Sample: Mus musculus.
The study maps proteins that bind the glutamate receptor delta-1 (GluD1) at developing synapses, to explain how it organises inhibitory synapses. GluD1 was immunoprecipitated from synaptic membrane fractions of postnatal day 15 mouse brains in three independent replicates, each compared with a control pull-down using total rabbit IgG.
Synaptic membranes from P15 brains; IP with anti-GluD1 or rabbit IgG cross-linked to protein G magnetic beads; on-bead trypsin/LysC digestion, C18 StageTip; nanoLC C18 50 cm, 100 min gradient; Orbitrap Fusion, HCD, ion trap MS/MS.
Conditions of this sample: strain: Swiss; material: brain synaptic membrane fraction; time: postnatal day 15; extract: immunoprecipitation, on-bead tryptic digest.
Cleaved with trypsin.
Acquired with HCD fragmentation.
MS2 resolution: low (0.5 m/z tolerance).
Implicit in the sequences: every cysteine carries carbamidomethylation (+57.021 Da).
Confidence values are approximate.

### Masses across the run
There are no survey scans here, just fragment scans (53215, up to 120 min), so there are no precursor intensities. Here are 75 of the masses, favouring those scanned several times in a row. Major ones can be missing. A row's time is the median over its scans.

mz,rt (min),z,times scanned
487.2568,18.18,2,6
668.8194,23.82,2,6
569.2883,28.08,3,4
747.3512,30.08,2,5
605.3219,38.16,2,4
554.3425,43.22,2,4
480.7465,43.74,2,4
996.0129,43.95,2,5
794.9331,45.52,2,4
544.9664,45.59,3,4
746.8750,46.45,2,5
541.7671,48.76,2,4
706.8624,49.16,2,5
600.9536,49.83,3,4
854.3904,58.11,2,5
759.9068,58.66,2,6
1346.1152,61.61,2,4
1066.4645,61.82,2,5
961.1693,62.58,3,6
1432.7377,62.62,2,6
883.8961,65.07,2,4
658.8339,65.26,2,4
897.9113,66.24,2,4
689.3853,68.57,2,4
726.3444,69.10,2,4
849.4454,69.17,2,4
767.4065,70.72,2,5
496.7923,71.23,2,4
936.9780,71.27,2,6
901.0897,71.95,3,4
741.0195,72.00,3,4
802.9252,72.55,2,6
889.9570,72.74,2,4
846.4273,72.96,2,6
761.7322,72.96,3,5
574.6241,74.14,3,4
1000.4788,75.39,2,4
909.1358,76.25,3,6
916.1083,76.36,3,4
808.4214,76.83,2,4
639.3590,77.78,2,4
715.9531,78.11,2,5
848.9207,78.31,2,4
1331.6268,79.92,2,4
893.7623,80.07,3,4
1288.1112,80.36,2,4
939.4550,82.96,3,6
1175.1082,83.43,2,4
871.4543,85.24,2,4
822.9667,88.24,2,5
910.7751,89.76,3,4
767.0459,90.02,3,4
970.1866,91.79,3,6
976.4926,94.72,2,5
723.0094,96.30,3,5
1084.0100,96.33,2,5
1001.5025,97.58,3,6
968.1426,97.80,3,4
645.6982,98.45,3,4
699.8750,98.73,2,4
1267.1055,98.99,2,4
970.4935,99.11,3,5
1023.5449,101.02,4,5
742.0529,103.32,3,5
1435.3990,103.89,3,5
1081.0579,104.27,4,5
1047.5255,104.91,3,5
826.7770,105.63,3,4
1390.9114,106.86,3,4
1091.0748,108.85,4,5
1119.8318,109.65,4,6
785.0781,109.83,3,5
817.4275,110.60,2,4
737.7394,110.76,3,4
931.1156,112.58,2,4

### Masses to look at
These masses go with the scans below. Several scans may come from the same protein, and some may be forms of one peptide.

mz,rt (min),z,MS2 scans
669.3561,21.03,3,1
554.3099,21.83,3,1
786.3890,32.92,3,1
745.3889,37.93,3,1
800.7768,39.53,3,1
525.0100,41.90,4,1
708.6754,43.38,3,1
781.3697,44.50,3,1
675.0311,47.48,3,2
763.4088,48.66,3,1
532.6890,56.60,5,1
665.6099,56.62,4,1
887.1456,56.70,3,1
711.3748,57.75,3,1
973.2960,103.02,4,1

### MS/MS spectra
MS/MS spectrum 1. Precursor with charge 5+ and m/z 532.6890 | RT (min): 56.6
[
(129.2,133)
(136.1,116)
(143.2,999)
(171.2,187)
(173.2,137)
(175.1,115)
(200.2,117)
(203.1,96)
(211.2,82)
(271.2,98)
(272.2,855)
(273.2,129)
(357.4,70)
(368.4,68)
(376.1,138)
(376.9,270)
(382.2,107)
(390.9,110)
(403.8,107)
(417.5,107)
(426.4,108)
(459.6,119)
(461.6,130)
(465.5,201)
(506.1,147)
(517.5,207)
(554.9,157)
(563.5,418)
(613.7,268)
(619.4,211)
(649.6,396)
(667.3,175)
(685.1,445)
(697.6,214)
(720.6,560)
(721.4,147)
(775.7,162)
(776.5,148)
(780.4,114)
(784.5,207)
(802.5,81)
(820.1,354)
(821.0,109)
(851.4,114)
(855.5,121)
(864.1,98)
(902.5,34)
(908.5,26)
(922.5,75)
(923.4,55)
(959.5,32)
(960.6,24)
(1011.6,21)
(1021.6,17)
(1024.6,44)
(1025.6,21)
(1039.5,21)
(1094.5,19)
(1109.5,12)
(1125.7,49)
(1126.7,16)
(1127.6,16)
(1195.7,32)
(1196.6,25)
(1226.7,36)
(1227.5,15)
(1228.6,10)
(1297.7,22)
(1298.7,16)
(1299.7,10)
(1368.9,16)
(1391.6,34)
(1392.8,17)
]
Ion assignments: 1024.6 [y8], 1125.7 [y9], 563.5 [y9^2], 1226.7 [y10], 1297.7 [y11], 649.6 [y11^2], 685.1 [y12^2], 720.6 [y13^2], 784.5 [y14^2], 820.1 [y15^2], 855.5 [y16^2], 171.2 [b2], 1021.6 [b10], 1011.6 [b20^2], 129.2 [y1-H2O], 143.2 [a2], 922.5 [a9], 1025.6 [y8 13C], 1126.7 [y9 13C], 1227.5 [y10 13C], 1298.7 [y11 13C]
Match: GISLSHQNLAAQAAATTEKELHQLK
Estimated probability: 0.90
Alternative assignments: none close
Source protein: a variant or close relative of Capping protein inhibiting regulator of actin like (Cracdl, E9Q3M9)

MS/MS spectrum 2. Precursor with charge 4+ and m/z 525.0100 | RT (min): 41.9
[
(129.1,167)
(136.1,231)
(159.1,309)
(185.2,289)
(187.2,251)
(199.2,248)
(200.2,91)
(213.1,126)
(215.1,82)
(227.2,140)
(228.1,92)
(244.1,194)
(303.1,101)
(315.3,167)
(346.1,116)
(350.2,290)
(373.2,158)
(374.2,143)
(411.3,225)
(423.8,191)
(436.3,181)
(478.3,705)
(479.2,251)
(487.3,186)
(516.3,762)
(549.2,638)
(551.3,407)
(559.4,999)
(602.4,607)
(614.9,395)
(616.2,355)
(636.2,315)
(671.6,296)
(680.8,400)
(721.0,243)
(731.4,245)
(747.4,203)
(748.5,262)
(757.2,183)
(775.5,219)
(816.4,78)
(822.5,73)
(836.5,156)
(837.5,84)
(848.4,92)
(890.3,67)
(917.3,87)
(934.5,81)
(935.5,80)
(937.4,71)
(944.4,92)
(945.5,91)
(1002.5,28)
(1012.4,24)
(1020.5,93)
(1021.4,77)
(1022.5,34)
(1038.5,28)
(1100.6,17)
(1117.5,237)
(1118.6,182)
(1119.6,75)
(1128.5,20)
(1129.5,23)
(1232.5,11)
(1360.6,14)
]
Ion assignments: 303.1 [y2], 374.2 [y3], 487.3 [y4], 244.1 [y4^2], 747.4 [y6], 1020.5 [y8], 1117.5 [y9], 559.4 [y9^2], 373.2 [y9^3], 1360.6 [y11], 680.8 [y11^2], 731.4 [y12^2], 478.3 [b4], 549.2 [b5], 636.2 [b6], 1002.5 [y8-H2O], 129.1 [a1 or y1-H2O], 136.1 [immonium Y], 159.1 [immonium W], 479.2 [b4 13C], 1118.6 [y9 13C]
Match: RASYASTDQPSWMELARK
Estimated probability: 0.99
Alternative assignments: none close
Source protein: Capping protein inhibiting regulator of actin like (Cracdl, E9Q3M9)

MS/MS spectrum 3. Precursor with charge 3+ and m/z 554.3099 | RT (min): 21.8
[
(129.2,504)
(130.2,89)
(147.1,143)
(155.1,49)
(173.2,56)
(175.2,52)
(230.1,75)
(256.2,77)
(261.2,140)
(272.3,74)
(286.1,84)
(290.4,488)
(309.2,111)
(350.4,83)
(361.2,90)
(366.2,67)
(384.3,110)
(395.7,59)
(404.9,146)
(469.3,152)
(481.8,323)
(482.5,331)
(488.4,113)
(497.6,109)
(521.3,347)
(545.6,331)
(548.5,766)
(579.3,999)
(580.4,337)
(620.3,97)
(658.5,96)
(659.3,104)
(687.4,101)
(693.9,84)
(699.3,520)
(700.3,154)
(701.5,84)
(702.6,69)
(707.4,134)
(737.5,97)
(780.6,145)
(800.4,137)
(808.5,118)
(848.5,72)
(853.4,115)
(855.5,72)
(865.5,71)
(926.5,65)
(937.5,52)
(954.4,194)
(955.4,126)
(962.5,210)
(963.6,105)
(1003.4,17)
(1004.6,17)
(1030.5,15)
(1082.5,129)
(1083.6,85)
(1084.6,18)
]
Ion assignments: 175.2 [y1], 272.3 [y2], 579.3 [y5], 290.4 [y5^2], 707.4 [y6], 808.5 [y7], 404.9 [y7^2], 865.5 [y8], 962.5 [y9], 481.8 [y9^2], 545.6 [y10^2], 659.3 [y12^2], 780.6 [y14^2], 173.2 [b3^2], 286.1 [b5^2], 699.3 [b6], 350.4 [b6^2], 853.4 [b8], 954.4 [b9], 1082.5 [b10], 395.7 [y7-H2O^2], 848.5 [y8-NH3], 230.1 [a2], 548.5 [parent-H2O^3], 580.4 [y5 13C], 700.3 [b6 13C], 955.4 [b9 13C], 963.6 [y9 13C], 1083.6 [b10 13C]
Match: TRSPEQPGTKPPLPR
Estimated probability: 0.99
Alternative assignments: none close
Source protein: Capping protein inhibiting regulator of actin like (Cracdl, E9Q3M9)

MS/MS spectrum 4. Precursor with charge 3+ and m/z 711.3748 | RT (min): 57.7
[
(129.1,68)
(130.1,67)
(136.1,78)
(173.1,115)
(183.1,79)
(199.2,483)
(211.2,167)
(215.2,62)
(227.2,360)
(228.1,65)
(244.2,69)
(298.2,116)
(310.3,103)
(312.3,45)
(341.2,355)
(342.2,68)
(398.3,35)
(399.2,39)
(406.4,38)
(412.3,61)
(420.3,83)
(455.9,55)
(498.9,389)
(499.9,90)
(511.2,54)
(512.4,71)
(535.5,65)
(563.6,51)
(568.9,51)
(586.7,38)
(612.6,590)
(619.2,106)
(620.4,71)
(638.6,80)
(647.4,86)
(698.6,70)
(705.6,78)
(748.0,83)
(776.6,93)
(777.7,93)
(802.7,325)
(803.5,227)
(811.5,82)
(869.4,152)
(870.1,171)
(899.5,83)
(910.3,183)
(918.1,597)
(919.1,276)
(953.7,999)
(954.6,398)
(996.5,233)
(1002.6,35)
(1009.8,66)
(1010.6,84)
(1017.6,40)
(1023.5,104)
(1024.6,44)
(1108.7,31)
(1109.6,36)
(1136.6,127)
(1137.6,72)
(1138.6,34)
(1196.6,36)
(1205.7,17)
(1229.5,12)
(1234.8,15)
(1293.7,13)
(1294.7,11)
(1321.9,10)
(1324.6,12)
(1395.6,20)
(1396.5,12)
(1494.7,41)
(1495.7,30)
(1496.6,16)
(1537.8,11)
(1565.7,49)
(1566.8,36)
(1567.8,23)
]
Ion assignments: 244.2 [y2], 341.2 [y3], 412.3 [y4], 511.2 [y5], 899.5 [y9], 996.5 [y10], 498.9 [y10^2], 1109.6 [y11], 869.4 [y16^2], 918.1 [y17^2], 612.6 [y17^3], 953.7 [y18^2], 227.2 [b2], 298.2 [b3], 1023.5 [b9], 512.4 [b9^2], 1136.6 [b10], 568.9 [b10^2], 811.5 [b15^2], 129.1 [y1-H2O], 1494.7 [y14-NH3], 199.2 [a2], 1024.6 [b9 13C], 1137.6 [b10 13C], 1495.7 [y14-NH3 13C]
Match: IIAPPERDMLPSEGDVAPPK
Estimated probability: 0.99
Alternative assignments: none close
Source protein: Capping protein inhibiting regulator of actin like (Cracdl, E9Q3M9)

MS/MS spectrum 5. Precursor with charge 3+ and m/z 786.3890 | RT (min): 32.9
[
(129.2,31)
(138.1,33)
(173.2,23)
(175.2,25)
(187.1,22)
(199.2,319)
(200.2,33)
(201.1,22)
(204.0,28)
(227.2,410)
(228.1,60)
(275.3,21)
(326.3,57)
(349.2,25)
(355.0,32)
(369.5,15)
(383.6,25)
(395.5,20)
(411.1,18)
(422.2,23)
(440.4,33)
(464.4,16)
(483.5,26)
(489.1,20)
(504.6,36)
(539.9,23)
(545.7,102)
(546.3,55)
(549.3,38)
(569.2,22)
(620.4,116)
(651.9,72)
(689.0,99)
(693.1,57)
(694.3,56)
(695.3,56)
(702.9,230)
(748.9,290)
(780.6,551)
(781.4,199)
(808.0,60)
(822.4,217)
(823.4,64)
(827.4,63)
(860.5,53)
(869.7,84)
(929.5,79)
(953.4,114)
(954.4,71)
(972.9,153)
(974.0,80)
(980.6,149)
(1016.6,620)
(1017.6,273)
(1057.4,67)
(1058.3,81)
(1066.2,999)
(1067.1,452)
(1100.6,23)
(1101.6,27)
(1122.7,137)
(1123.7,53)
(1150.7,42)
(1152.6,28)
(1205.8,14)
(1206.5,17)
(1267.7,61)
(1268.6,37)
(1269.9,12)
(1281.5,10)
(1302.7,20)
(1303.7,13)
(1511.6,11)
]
Ion assignments: 349.2 [y3], 549.3 [y5], 275.3 [y5^2], 620.4 [y6], 822.4 [y8], 953.4 [y9], 545.7 [y10^2], 1302.7 [y12], 651.9 [y12^2], 808.0 [y15^2], 929.5 [y17^2], 972.9 [y18^2], 1016.6 [y19^2], 1066.2 [y20^2], 1122.7 [y21^2], 748.9 [y21^3], 227.2 [b2], 326.3 [b3], 1152.6 [b11], 1267.7 [b12], 702.9 [b13^2], 869.7 [b16^2], 860.5 [b16-H2O^2], 199.2 [a2], 780.6 [parent-H2O^3], 823.4 [y8 13C], 954.4 [y9 13C], 1268.6 [b12 13C], 1303.7 [y12 13C]
Match: ILVSSSRPQSPDHMSDASISSR
Estimated probability: 0.99
Alternative assignments: none close
Source protein: Capping protein inhibiting regulator of actin like (Cracdl, E9Q3M9)

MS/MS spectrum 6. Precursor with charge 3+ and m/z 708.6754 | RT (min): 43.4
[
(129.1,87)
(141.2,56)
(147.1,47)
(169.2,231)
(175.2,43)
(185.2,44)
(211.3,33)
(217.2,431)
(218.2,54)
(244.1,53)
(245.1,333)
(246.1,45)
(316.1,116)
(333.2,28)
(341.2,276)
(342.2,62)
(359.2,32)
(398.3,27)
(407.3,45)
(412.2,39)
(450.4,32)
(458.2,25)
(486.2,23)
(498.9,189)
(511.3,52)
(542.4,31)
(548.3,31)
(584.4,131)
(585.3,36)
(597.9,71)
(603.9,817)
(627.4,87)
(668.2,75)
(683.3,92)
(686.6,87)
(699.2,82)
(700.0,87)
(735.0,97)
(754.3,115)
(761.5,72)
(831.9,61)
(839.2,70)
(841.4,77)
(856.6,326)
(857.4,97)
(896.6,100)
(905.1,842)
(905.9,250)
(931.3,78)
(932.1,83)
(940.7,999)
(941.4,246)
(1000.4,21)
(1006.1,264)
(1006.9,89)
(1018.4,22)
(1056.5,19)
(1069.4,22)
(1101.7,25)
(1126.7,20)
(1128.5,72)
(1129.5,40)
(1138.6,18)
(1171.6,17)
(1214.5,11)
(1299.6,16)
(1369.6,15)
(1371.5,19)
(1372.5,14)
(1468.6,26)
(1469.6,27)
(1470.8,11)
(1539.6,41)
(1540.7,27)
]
Ion assignments: 147.1 [y1], 244.1 [y2], 341.2 [y3], 412.2 [y4], 511.3 [y5], 683.3 [y7], 450.4 [y9^2], 498.9 [y10^2], 542.4 [y11^2], 1214.5 [y12], 856.6 [y16^2], 905.1 [y17^2], 603.9 [y17^3], 940.7 [y18^2], 627.4 [y18^3], 1006.1 [y19^2], 245.1 [b2], 316.1 [b3], 398.3 [b7^2], 1128.5 [b10], 129.1 [y1-H2O], 1468.6 [y14-NH3], 217.2 [a2], 932.1 [b18-H2O^2 or y18-NH3^2], 1129.5 [b10 13C], 1469.6 [y14-NH3 13C]
Match: IMAPPERDMSPSEGDVAPPK
Estimated probability: 0.99
Alternative assignments: none close
Source protein: Capping protein inhibiting regulator of actin like (Cracdl, E9Q3M9)

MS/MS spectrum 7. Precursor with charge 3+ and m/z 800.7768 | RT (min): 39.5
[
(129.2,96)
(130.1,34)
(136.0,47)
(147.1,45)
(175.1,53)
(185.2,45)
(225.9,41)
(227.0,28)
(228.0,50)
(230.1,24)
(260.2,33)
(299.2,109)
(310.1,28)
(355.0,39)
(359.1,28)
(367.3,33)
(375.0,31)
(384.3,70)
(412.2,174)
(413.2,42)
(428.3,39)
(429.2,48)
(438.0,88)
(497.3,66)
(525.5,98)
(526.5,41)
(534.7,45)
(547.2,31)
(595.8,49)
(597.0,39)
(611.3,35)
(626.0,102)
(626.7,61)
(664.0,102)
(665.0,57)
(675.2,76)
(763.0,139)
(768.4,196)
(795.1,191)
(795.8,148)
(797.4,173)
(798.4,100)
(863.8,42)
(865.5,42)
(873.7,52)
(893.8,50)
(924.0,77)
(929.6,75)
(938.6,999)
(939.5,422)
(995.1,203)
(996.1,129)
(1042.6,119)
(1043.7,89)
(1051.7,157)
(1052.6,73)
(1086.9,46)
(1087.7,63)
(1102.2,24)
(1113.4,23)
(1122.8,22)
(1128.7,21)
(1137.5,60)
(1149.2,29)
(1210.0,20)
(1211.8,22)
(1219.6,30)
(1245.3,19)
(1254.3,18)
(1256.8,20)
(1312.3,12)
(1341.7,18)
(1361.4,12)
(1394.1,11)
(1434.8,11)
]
Ion assignments: 175.1 [y1], 768.4 [y15^2], 938.6 [y18^2], 995.1 [y19^2], 664.0 [y19^3], 1051.7 [y20^2], 763.0 [y22^3], 228.0 [b3], 299.2 [b4], 412.2 [b5], 865.5 [b9], 1122.8 [b11], 1042.6 [y20-H2O^2], 525.5 [b6 or b16^3], 795.1 [parent-H2O^3], 413.2 [b5 13C]
Match: GGLALLPKDEQSHVGAAPALRGSR
Estimated probability: 0.90
Alternative assignments: none close
Source protein: Capping protein inhibiting regulator of actin like (Cracdl, E9Q3M9)

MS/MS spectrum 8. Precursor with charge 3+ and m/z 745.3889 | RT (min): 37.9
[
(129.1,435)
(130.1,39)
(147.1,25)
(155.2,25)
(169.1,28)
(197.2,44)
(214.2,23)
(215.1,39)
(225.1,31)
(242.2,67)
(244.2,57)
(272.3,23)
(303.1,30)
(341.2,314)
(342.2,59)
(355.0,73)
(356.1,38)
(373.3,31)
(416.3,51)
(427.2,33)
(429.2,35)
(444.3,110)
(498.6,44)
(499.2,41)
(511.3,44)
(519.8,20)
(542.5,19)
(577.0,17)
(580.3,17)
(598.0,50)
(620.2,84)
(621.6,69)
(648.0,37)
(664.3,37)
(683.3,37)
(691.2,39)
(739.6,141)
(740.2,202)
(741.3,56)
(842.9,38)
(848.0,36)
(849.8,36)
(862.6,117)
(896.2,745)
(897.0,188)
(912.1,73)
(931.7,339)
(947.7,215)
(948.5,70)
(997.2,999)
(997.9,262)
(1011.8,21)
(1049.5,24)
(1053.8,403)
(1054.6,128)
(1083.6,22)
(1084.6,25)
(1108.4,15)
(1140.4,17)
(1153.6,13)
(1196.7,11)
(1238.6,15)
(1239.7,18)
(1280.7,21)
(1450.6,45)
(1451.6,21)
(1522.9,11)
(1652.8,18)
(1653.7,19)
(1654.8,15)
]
Ion assignments: 147.1 [y1], 244.2 [y2], 341.2 [y3], 511.3 [y5], 683.3 [y7], 498.6 [y10^2], 1083.6 [y11], 1196.7 [y12], 896.2 [y17^2], 931.7 [y18^2], 997.2 [y19^2], 1053.8 [y20^2], 242.2 [b2], 373.3 [b3], 444.3 [b4], 519.8 [b9^2], 1238.6 [b11], 620.2 [b11^2], 862.6 [b16^2], 912.1 [b17^2], 947.7 [b18^2], 129.1 [y1-H2O], 225.1 [b2-NH3], 427.2 [b4-NH3], 214.2 [a2], 416.3 [a4], 739.6 [parent-H2O^3]
Match: KIMAPPERDLSPSEGDVAPPK
Estimated probability: 0.99
Alternative assignments: none close
Source protein: Capping protein inhibiting regulator of actin like (Cracdl, E9Q3M9)

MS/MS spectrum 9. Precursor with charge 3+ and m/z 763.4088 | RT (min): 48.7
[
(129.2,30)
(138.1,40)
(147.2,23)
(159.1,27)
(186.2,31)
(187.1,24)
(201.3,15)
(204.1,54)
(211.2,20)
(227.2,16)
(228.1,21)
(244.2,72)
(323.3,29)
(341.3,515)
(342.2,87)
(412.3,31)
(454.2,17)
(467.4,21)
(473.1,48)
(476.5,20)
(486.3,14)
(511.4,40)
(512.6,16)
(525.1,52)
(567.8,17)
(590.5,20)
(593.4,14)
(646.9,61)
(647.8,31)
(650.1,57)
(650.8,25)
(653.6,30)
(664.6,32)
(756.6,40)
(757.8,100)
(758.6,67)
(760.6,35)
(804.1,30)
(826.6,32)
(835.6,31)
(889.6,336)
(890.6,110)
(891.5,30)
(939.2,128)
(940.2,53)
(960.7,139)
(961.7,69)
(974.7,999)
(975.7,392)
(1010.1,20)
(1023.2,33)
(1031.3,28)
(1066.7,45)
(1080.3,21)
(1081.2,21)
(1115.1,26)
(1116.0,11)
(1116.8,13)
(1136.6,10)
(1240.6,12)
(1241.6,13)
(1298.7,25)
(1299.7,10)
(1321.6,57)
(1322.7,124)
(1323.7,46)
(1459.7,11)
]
Relative to scan 4, the neutral mass is about 156.10 Da heavier. The peaks in common include that scan's y2, y3, y4 and y5. Shifted by that mass, divided by the ion's charge: that scan's b9^2 to 590.5 (b10^2 here), b10^2 to 646.9 (b11^2 here), b15^2 to 889.6 (b16^2 here).
Ion assignments: 147.2 [y1], 244.2 [y2], 341.3 [y3], 412.3 [y4], 511.4 [y5], 1240.6 [y12], 756.6 [y14^2], 1010.1 [y19^2], 1066.7 [y20^2], 467.4 [b8^2], 590.5 [b10^2], 646.9 [b11^2], 889.6 [b16^2], 939.2 [b17^2], 974.7 [b18^2], 1023.2 [b19^2], 323.3 [y3-H2O], 757.8 [parent-H2O^3], 512.6 [y5 13C]
Match: RIIAPPERDMLPSEGDVAPPK
Estimated probability: 0.99
Alternative assignments: none close
Source protein: Capping protein inhibiting regulator of actin like (Cracdl, E9Q3M9)

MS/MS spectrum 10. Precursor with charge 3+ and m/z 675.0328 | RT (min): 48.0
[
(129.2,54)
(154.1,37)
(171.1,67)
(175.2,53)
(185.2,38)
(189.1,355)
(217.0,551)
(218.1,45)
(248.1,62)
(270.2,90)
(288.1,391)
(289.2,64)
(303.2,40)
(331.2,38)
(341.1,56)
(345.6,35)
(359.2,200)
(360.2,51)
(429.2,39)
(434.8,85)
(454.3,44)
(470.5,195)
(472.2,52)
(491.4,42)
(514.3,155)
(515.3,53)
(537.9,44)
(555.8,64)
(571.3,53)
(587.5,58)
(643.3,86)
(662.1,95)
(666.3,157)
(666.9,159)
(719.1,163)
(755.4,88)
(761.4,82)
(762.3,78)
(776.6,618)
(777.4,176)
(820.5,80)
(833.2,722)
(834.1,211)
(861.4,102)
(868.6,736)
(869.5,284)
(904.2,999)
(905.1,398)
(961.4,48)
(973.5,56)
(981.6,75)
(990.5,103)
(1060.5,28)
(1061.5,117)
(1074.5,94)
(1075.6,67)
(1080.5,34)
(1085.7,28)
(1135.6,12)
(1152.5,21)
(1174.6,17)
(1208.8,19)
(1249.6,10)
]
Ion assignments: 303.2 [y2], 643.3 [y5], 434.8 [y7^2], 981.6 [y8], 491.4 [y8^2], 1080.5 [y9], 1208.8 [y10], 719.1 [y12^2], 776.6 [y13^2], 833.2 [y14^2], 904.2 [y16^2], 217.0 [b2], 288.1 [b3], 359.2 [b4], 861.4 [b16^2], 129.2 [y1-H2O], 270.2 [b3-H2O], 341.1 [b4-H2O], 454.3 [b5-H2O], 189.1 [a2], 331.2 [a4], 868.6 [y7 or y15^2], 360.2 [b4 13C]
Match: SEAALDDLQVLPKPQDRK
Estimated probability: 0.99
Alternative assignments: none close
Source protein: Capping protein inhibiting regulator of actin like (Cracdl, E9Q3M9)

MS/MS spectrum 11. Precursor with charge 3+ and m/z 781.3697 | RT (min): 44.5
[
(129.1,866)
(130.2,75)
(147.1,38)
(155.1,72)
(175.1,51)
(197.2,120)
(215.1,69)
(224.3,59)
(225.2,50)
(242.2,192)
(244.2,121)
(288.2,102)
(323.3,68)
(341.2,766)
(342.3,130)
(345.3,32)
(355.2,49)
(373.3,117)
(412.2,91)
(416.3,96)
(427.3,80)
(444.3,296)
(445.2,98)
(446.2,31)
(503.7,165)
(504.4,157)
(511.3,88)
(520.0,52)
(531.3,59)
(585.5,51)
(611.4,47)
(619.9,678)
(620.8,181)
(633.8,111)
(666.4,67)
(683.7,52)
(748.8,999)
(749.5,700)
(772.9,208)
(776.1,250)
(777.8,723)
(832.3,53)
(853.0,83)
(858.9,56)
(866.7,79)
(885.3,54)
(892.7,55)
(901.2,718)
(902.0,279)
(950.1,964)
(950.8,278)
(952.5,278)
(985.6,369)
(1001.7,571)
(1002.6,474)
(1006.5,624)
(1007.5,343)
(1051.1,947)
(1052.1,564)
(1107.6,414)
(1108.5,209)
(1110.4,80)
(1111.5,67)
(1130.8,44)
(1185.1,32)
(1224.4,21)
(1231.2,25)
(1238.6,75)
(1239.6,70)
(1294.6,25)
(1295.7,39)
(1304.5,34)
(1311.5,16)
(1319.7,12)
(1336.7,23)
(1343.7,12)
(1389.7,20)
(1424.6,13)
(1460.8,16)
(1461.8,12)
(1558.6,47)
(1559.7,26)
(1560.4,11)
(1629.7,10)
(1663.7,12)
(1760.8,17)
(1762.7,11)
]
Ion assignments: 147.1 [y1], 244.2 [y2], 341.2 [y3], 412.2 [y4], 511.3 [y5], 1006.5 [y10], 503.7 [y10^2], 1304.5 [y12], 853.0 [y15^2], 950.1 [y17^2], 633.8 [y17^3], 985.6 [y18^2], 1051.1 [y19^2], 1107.6 [y20^2], 242.2 [b2], 373.3 [b3], 444.3 [b4], 585.5 [b10^2], 1336.7 [b11], 858.9 [b15^2], 1001.7 [b18^2], 129.1 [y1-H2O], 323.3 [y3-H2O], 666.4 [y7-NH3], 1558.6 [y14-NH3], 224.3 [b2-H2O], 355.2 [b3-H2O], 427.3 [b4-NH3], 749.5 [b7-H2O], 1238.6 [b11-H3PO4], 619.9 [b11-H3PO4^2], 952.5 [b18-H3PO4^2], 345.3 [a3], 416.3 [a4], 901.2 [y16^2 or y17-H3PO4^2], 748.8 [parent-H3PO4^3], 445.2 [b4 13C], 1007.5 [y10 13C], 1239.6 [b11-H3PO4 13C], 1559.7 [y14-NH3 13C]
Match: KIMAPPERDMS[Phospho]PPEGDVAPPK
Estimated probability: 0.95
Alternative assignments: none close
Source protein: Capping protein inhibiting regulator of actin like (Cracdl, E9Q3M9)

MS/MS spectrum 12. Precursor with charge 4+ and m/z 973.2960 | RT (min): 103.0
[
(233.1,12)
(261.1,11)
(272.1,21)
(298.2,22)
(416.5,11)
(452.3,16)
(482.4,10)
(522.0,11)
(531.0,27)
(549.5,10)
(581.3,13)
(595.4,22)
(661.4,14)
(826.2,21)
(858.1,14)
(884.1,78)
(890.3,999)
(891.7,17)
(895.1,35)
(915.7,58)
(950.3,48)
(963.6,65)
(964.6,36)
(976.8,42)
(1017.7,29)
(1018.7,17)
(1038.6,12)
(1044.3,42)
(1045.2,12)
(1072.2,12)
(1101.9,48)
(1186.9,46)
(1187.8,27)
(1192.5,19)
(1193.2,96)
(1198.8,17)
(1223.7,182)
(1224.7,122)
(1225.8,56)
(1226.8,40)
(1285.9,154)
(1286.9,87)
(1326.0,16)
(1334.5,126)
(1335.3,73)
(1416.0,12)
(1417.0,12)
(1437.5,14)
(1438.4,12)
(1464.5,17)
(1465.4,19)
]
Ion assignments: 272.1 [y2], 595.4 [y5], 298.2 [y5^2], 1017.7 [y9], 950.3 [y17^2], 1044.3 [y19^2], 1101.9 [y20^2], 1186.9 [y22^2], 1285.9 [y24^2], 1334.5 [y25^2], 890.3 [y25^3], 976.8 [y27^3], 963.6 [b9], 531.0 [b10^2], 1223.7 [b11], 964.6 [b9 13C], 1018.7 [y9 13C], 1224.7 [b11 13C]
Match: KPLLPSLTLPYPPTGLDTSPGESERLIPVILPPEPR
Estimated probability: 0.90
Alternative assignments: none close
Source protein: Capping protein inhibiting regulator of actin like (Cracdl, E9Q3M9)

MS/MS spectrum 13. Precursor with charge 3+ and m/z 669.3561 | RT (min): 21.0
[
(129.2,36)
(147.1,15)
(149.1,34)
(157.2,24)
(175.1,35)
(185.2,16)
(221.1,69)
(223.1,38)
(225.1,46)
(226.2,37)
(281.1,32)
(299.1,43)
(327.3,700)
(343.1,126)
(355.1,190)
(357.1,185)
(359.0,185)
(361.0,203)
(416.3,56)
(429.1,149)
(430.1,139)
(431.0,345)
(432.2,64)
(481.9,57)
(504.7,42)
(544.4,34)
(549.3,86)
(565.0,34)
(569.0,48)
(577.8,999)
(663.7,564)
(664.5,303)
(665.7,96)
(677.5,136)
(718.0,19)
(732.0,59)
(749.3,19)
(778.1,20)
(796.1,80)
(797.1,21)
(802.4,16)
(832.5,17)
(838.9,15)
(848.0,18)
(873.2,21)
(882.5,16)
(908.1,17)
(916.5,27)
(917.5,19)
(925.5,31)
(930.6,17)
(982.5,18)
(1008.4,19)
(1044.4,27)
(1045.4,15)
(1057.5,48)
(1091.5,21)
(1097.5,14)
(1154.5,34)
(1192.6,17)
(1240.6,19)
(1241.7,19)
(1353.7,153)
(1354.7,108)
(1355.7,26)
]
Ion assignments: 175.1 [y1], 416.3 [y4], 544.4 [y5], 1044.4 [y9], 1240.6 [y11], 1353.7 [y12], 677.5 [y12^2], 925.5 [y17^2], 221.1 [b4^2], 327.3 [b6^2], 481.9 [b9^2], 732.0 [b13^2], 796.1 [b14^2], 873.2 [b16^2], 343.1 [y9-H2O^3], 129.2 [a1], 663.7 [parent-H2O^3], 1045.4 [y9 13C], 1354.7 [y12 13C]
Match: RRGAPDLPVNQEEKPGSR
Estimated probability: 0.99
Alternative assignments: none close
Source protein: Capping protein inhibiting regulator of actin like (Cracdl, E9Q3M9)

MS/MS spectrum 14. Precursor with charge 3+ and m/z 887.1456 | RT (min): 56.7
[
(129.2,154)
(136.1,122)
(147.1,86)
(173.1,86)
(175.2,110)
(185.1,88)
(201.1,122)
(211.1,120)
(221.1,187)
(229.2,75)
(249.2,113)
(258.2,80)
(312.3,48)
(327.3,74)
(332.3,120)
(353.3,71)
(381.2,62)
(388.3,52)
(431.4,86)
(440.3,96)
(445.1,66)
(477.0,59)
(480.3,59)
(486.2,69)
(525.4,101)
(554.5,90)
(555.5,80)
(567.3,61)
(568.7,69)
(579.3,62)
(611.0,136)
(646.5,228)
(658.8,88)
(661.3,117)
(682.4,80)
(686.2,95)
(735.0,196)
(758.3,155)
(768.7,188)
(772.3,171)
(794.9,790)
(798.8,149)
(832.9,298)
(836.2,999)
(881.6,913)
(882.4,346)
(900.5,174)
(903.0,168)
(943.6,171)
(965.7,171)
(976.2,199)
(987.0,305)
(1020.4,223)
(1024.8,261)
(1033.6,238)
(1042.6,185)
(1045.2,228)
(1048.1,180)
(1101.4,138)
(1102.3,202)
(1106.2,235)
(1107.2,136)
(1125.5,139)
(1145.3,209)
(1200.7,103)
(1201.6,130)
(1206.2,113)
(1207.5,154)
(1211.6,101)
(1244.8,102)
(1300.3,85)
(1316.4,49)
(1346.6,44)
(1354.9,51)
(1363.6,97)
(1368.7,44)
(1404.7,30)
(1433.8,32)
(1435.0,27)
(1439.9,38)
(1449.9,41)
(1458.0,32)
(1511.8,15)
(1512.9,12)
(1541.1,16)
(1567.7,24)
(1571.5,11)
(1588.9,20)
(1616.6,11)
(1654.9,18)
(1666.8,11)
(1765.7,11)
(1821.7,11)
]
Ion assignments: 147.1 [y1], 388.3 [y3], 525.4 [y4], 1125.5 [y9], 1368.7 [y12], 1439.9 [y13], 1567.7 [y14], 1101.4 [y20^2], 735.0 [y20^3], 1145.3 [y21^2], 1201.6 [y22^2], 258.2 [b3], 611.0 [b12^2], 1433.8 [b15], 1200.7 [b23^2], 129.2 [y1-H2O], 903.0 [y17-H2O^2], 353.3 [b4-H2O], 440.3 [b5-H2O], 794.9 [b23-H2O^3], 567.3 [a6], 646.5 [b13^2 or y18^3], 1024.8 [y8 or y19-NH3^2], 881.6 [parent-H2O^3]
Match: GISLSHQNLAAQAAATTEKELHQLK
Estimated probability: 0.99
Alternative assignments: none close
Source protein: a variant or close relative of Capping protein inhibiting regulator of actin like (Cracdl, E9Q3M9)

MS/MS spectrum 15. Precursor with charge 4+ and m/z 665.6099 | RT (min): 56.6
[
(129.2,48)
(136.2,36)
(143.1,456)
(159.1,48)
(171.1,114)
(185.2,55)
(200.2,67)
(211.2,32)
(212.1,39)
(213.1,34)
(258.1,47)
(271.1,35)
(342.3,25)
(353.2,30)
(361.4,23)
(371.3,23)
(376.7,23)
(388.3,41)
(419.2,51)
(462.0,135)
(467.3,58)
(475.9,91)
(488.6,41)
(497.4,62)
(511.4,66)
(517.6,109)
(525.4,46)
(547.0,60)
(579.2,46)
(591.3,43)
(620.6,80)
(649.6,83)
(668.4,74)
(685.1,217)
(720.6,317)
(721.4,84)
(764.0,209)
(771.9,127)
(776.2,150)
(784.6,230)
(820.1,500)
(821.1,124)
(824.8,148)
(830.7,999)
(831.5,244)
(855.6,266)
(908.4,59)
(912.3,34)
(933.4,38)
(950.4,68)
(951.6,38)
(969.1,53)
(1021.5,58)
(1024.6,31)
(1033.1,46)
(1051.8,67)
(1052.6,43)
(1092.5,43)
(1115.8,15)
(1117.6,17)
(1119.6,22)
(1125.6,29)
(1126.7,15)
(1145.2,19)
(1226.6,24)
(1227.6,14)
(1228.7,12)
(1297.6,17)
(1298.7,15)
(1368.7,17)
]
Same neutral mass as scan 1, in a different charge state and at about the same time. Recurring here: scan 1's y10, y11, y11^2, y12^2, y13^2, y14^2, y15^2 and y16^2.
Ion assignments: 388.3 [y3], 525.4 [y4], 1024.6 [y8], 1125.6 [y9], 1226.6 [y10], 1297.6 [y11], 649.6 [y11^2], 1368.7 [y12], 685.1 [y12^2], 720.6 [y13^2], 784.6 [y14^2], 820.1 [y15^2], 855.6 [y16^2], 912.3 [y17^2], 969.1 [y18^2], 1033.1 [y19^2], 764.0 [y21^3], 830.7 [y23^3], 171.1 [b2], 258.1 [b3], 419.2 [b8^2], 950.4 [b9], 475.9 [b9^2], 1021.5 [b10], 511.4 [b10^2], 1092.5 [b11], 129.2 [y1-H2O], 353.2 [b4-H2O], 933.4 [b9-NH3], 143.1 [a2], 517.6 [y14-H2O^3 or y14-NH3^3], 951.6 [b9 13C], 1126.7 [y9 13C], 1227.6 [y10 13C], 1298.7 [y11 13C]
Match: GISLSHQNLAAQAAATTEKELHQLK
Estimated probability: 0.99
Alternative assignments: none close
Source protein: a variant or close relative of Capping protein inhibiting regulator of actin like (Cracdl, E9Q3M9)

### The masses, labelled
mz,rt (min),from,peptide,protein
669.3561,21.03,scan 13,RRGAPDLPVNQEEKPGSR,Cracdl
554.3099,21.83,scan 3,TRSPEQPGTKPPLPR,Cracdl
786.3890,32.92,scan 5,ILVSSSRPQSPDHMSDASISSR,Cracdl
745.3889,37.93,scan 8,KIMAPPERDLSPSEGDVAPPK,Cracdl
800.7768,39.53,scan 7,GGLALLPKDEQSHVGAAPALRGSR,Cracdl
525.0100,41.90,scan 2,RASYASTDQPSWMELARK,Cracdl
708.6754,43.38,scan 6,IMAPPERDMSPSEGDVAPPK,Cracdl
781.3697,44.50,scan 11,KIMAPPERDMS[Phospho]PPEGDVAPPK,Cracdl
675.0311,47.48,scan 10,SEAALDDLQVLPKPQDRK,Cracdl
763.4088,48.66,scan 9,RIIAPPERDMLPSEGDVAPPK,Cracdl
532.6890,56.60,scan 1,GISLSHQNLAAQAAATTEKELHQLK,a variant or close relative of Cracdl
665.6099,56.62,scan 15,GISLSHQNLAAQAAATTEKELHQLK,a variant or close relative of Cracdl
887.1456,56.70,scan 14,GISLSHQNLAAQAAATTEKELHQLK,a variant or close relative of Cracdl
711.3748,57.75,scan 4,IIAPPERDMLPSEGDVAPPK,Cracdl
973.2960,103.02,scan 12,KPLLPSLTLPYPPTGLDTSPGESERLIPVILPPEPR,Cracdl

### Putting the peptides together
- Scans 1, 2, 3, 4, 5, 6, 7, 8, 9, 10, 11, 12, 13, 14 and 15: 13 peptides of Capping protein inhibiting regulator of actin like (Cracdl, E9Q3M9) or of its close relatives.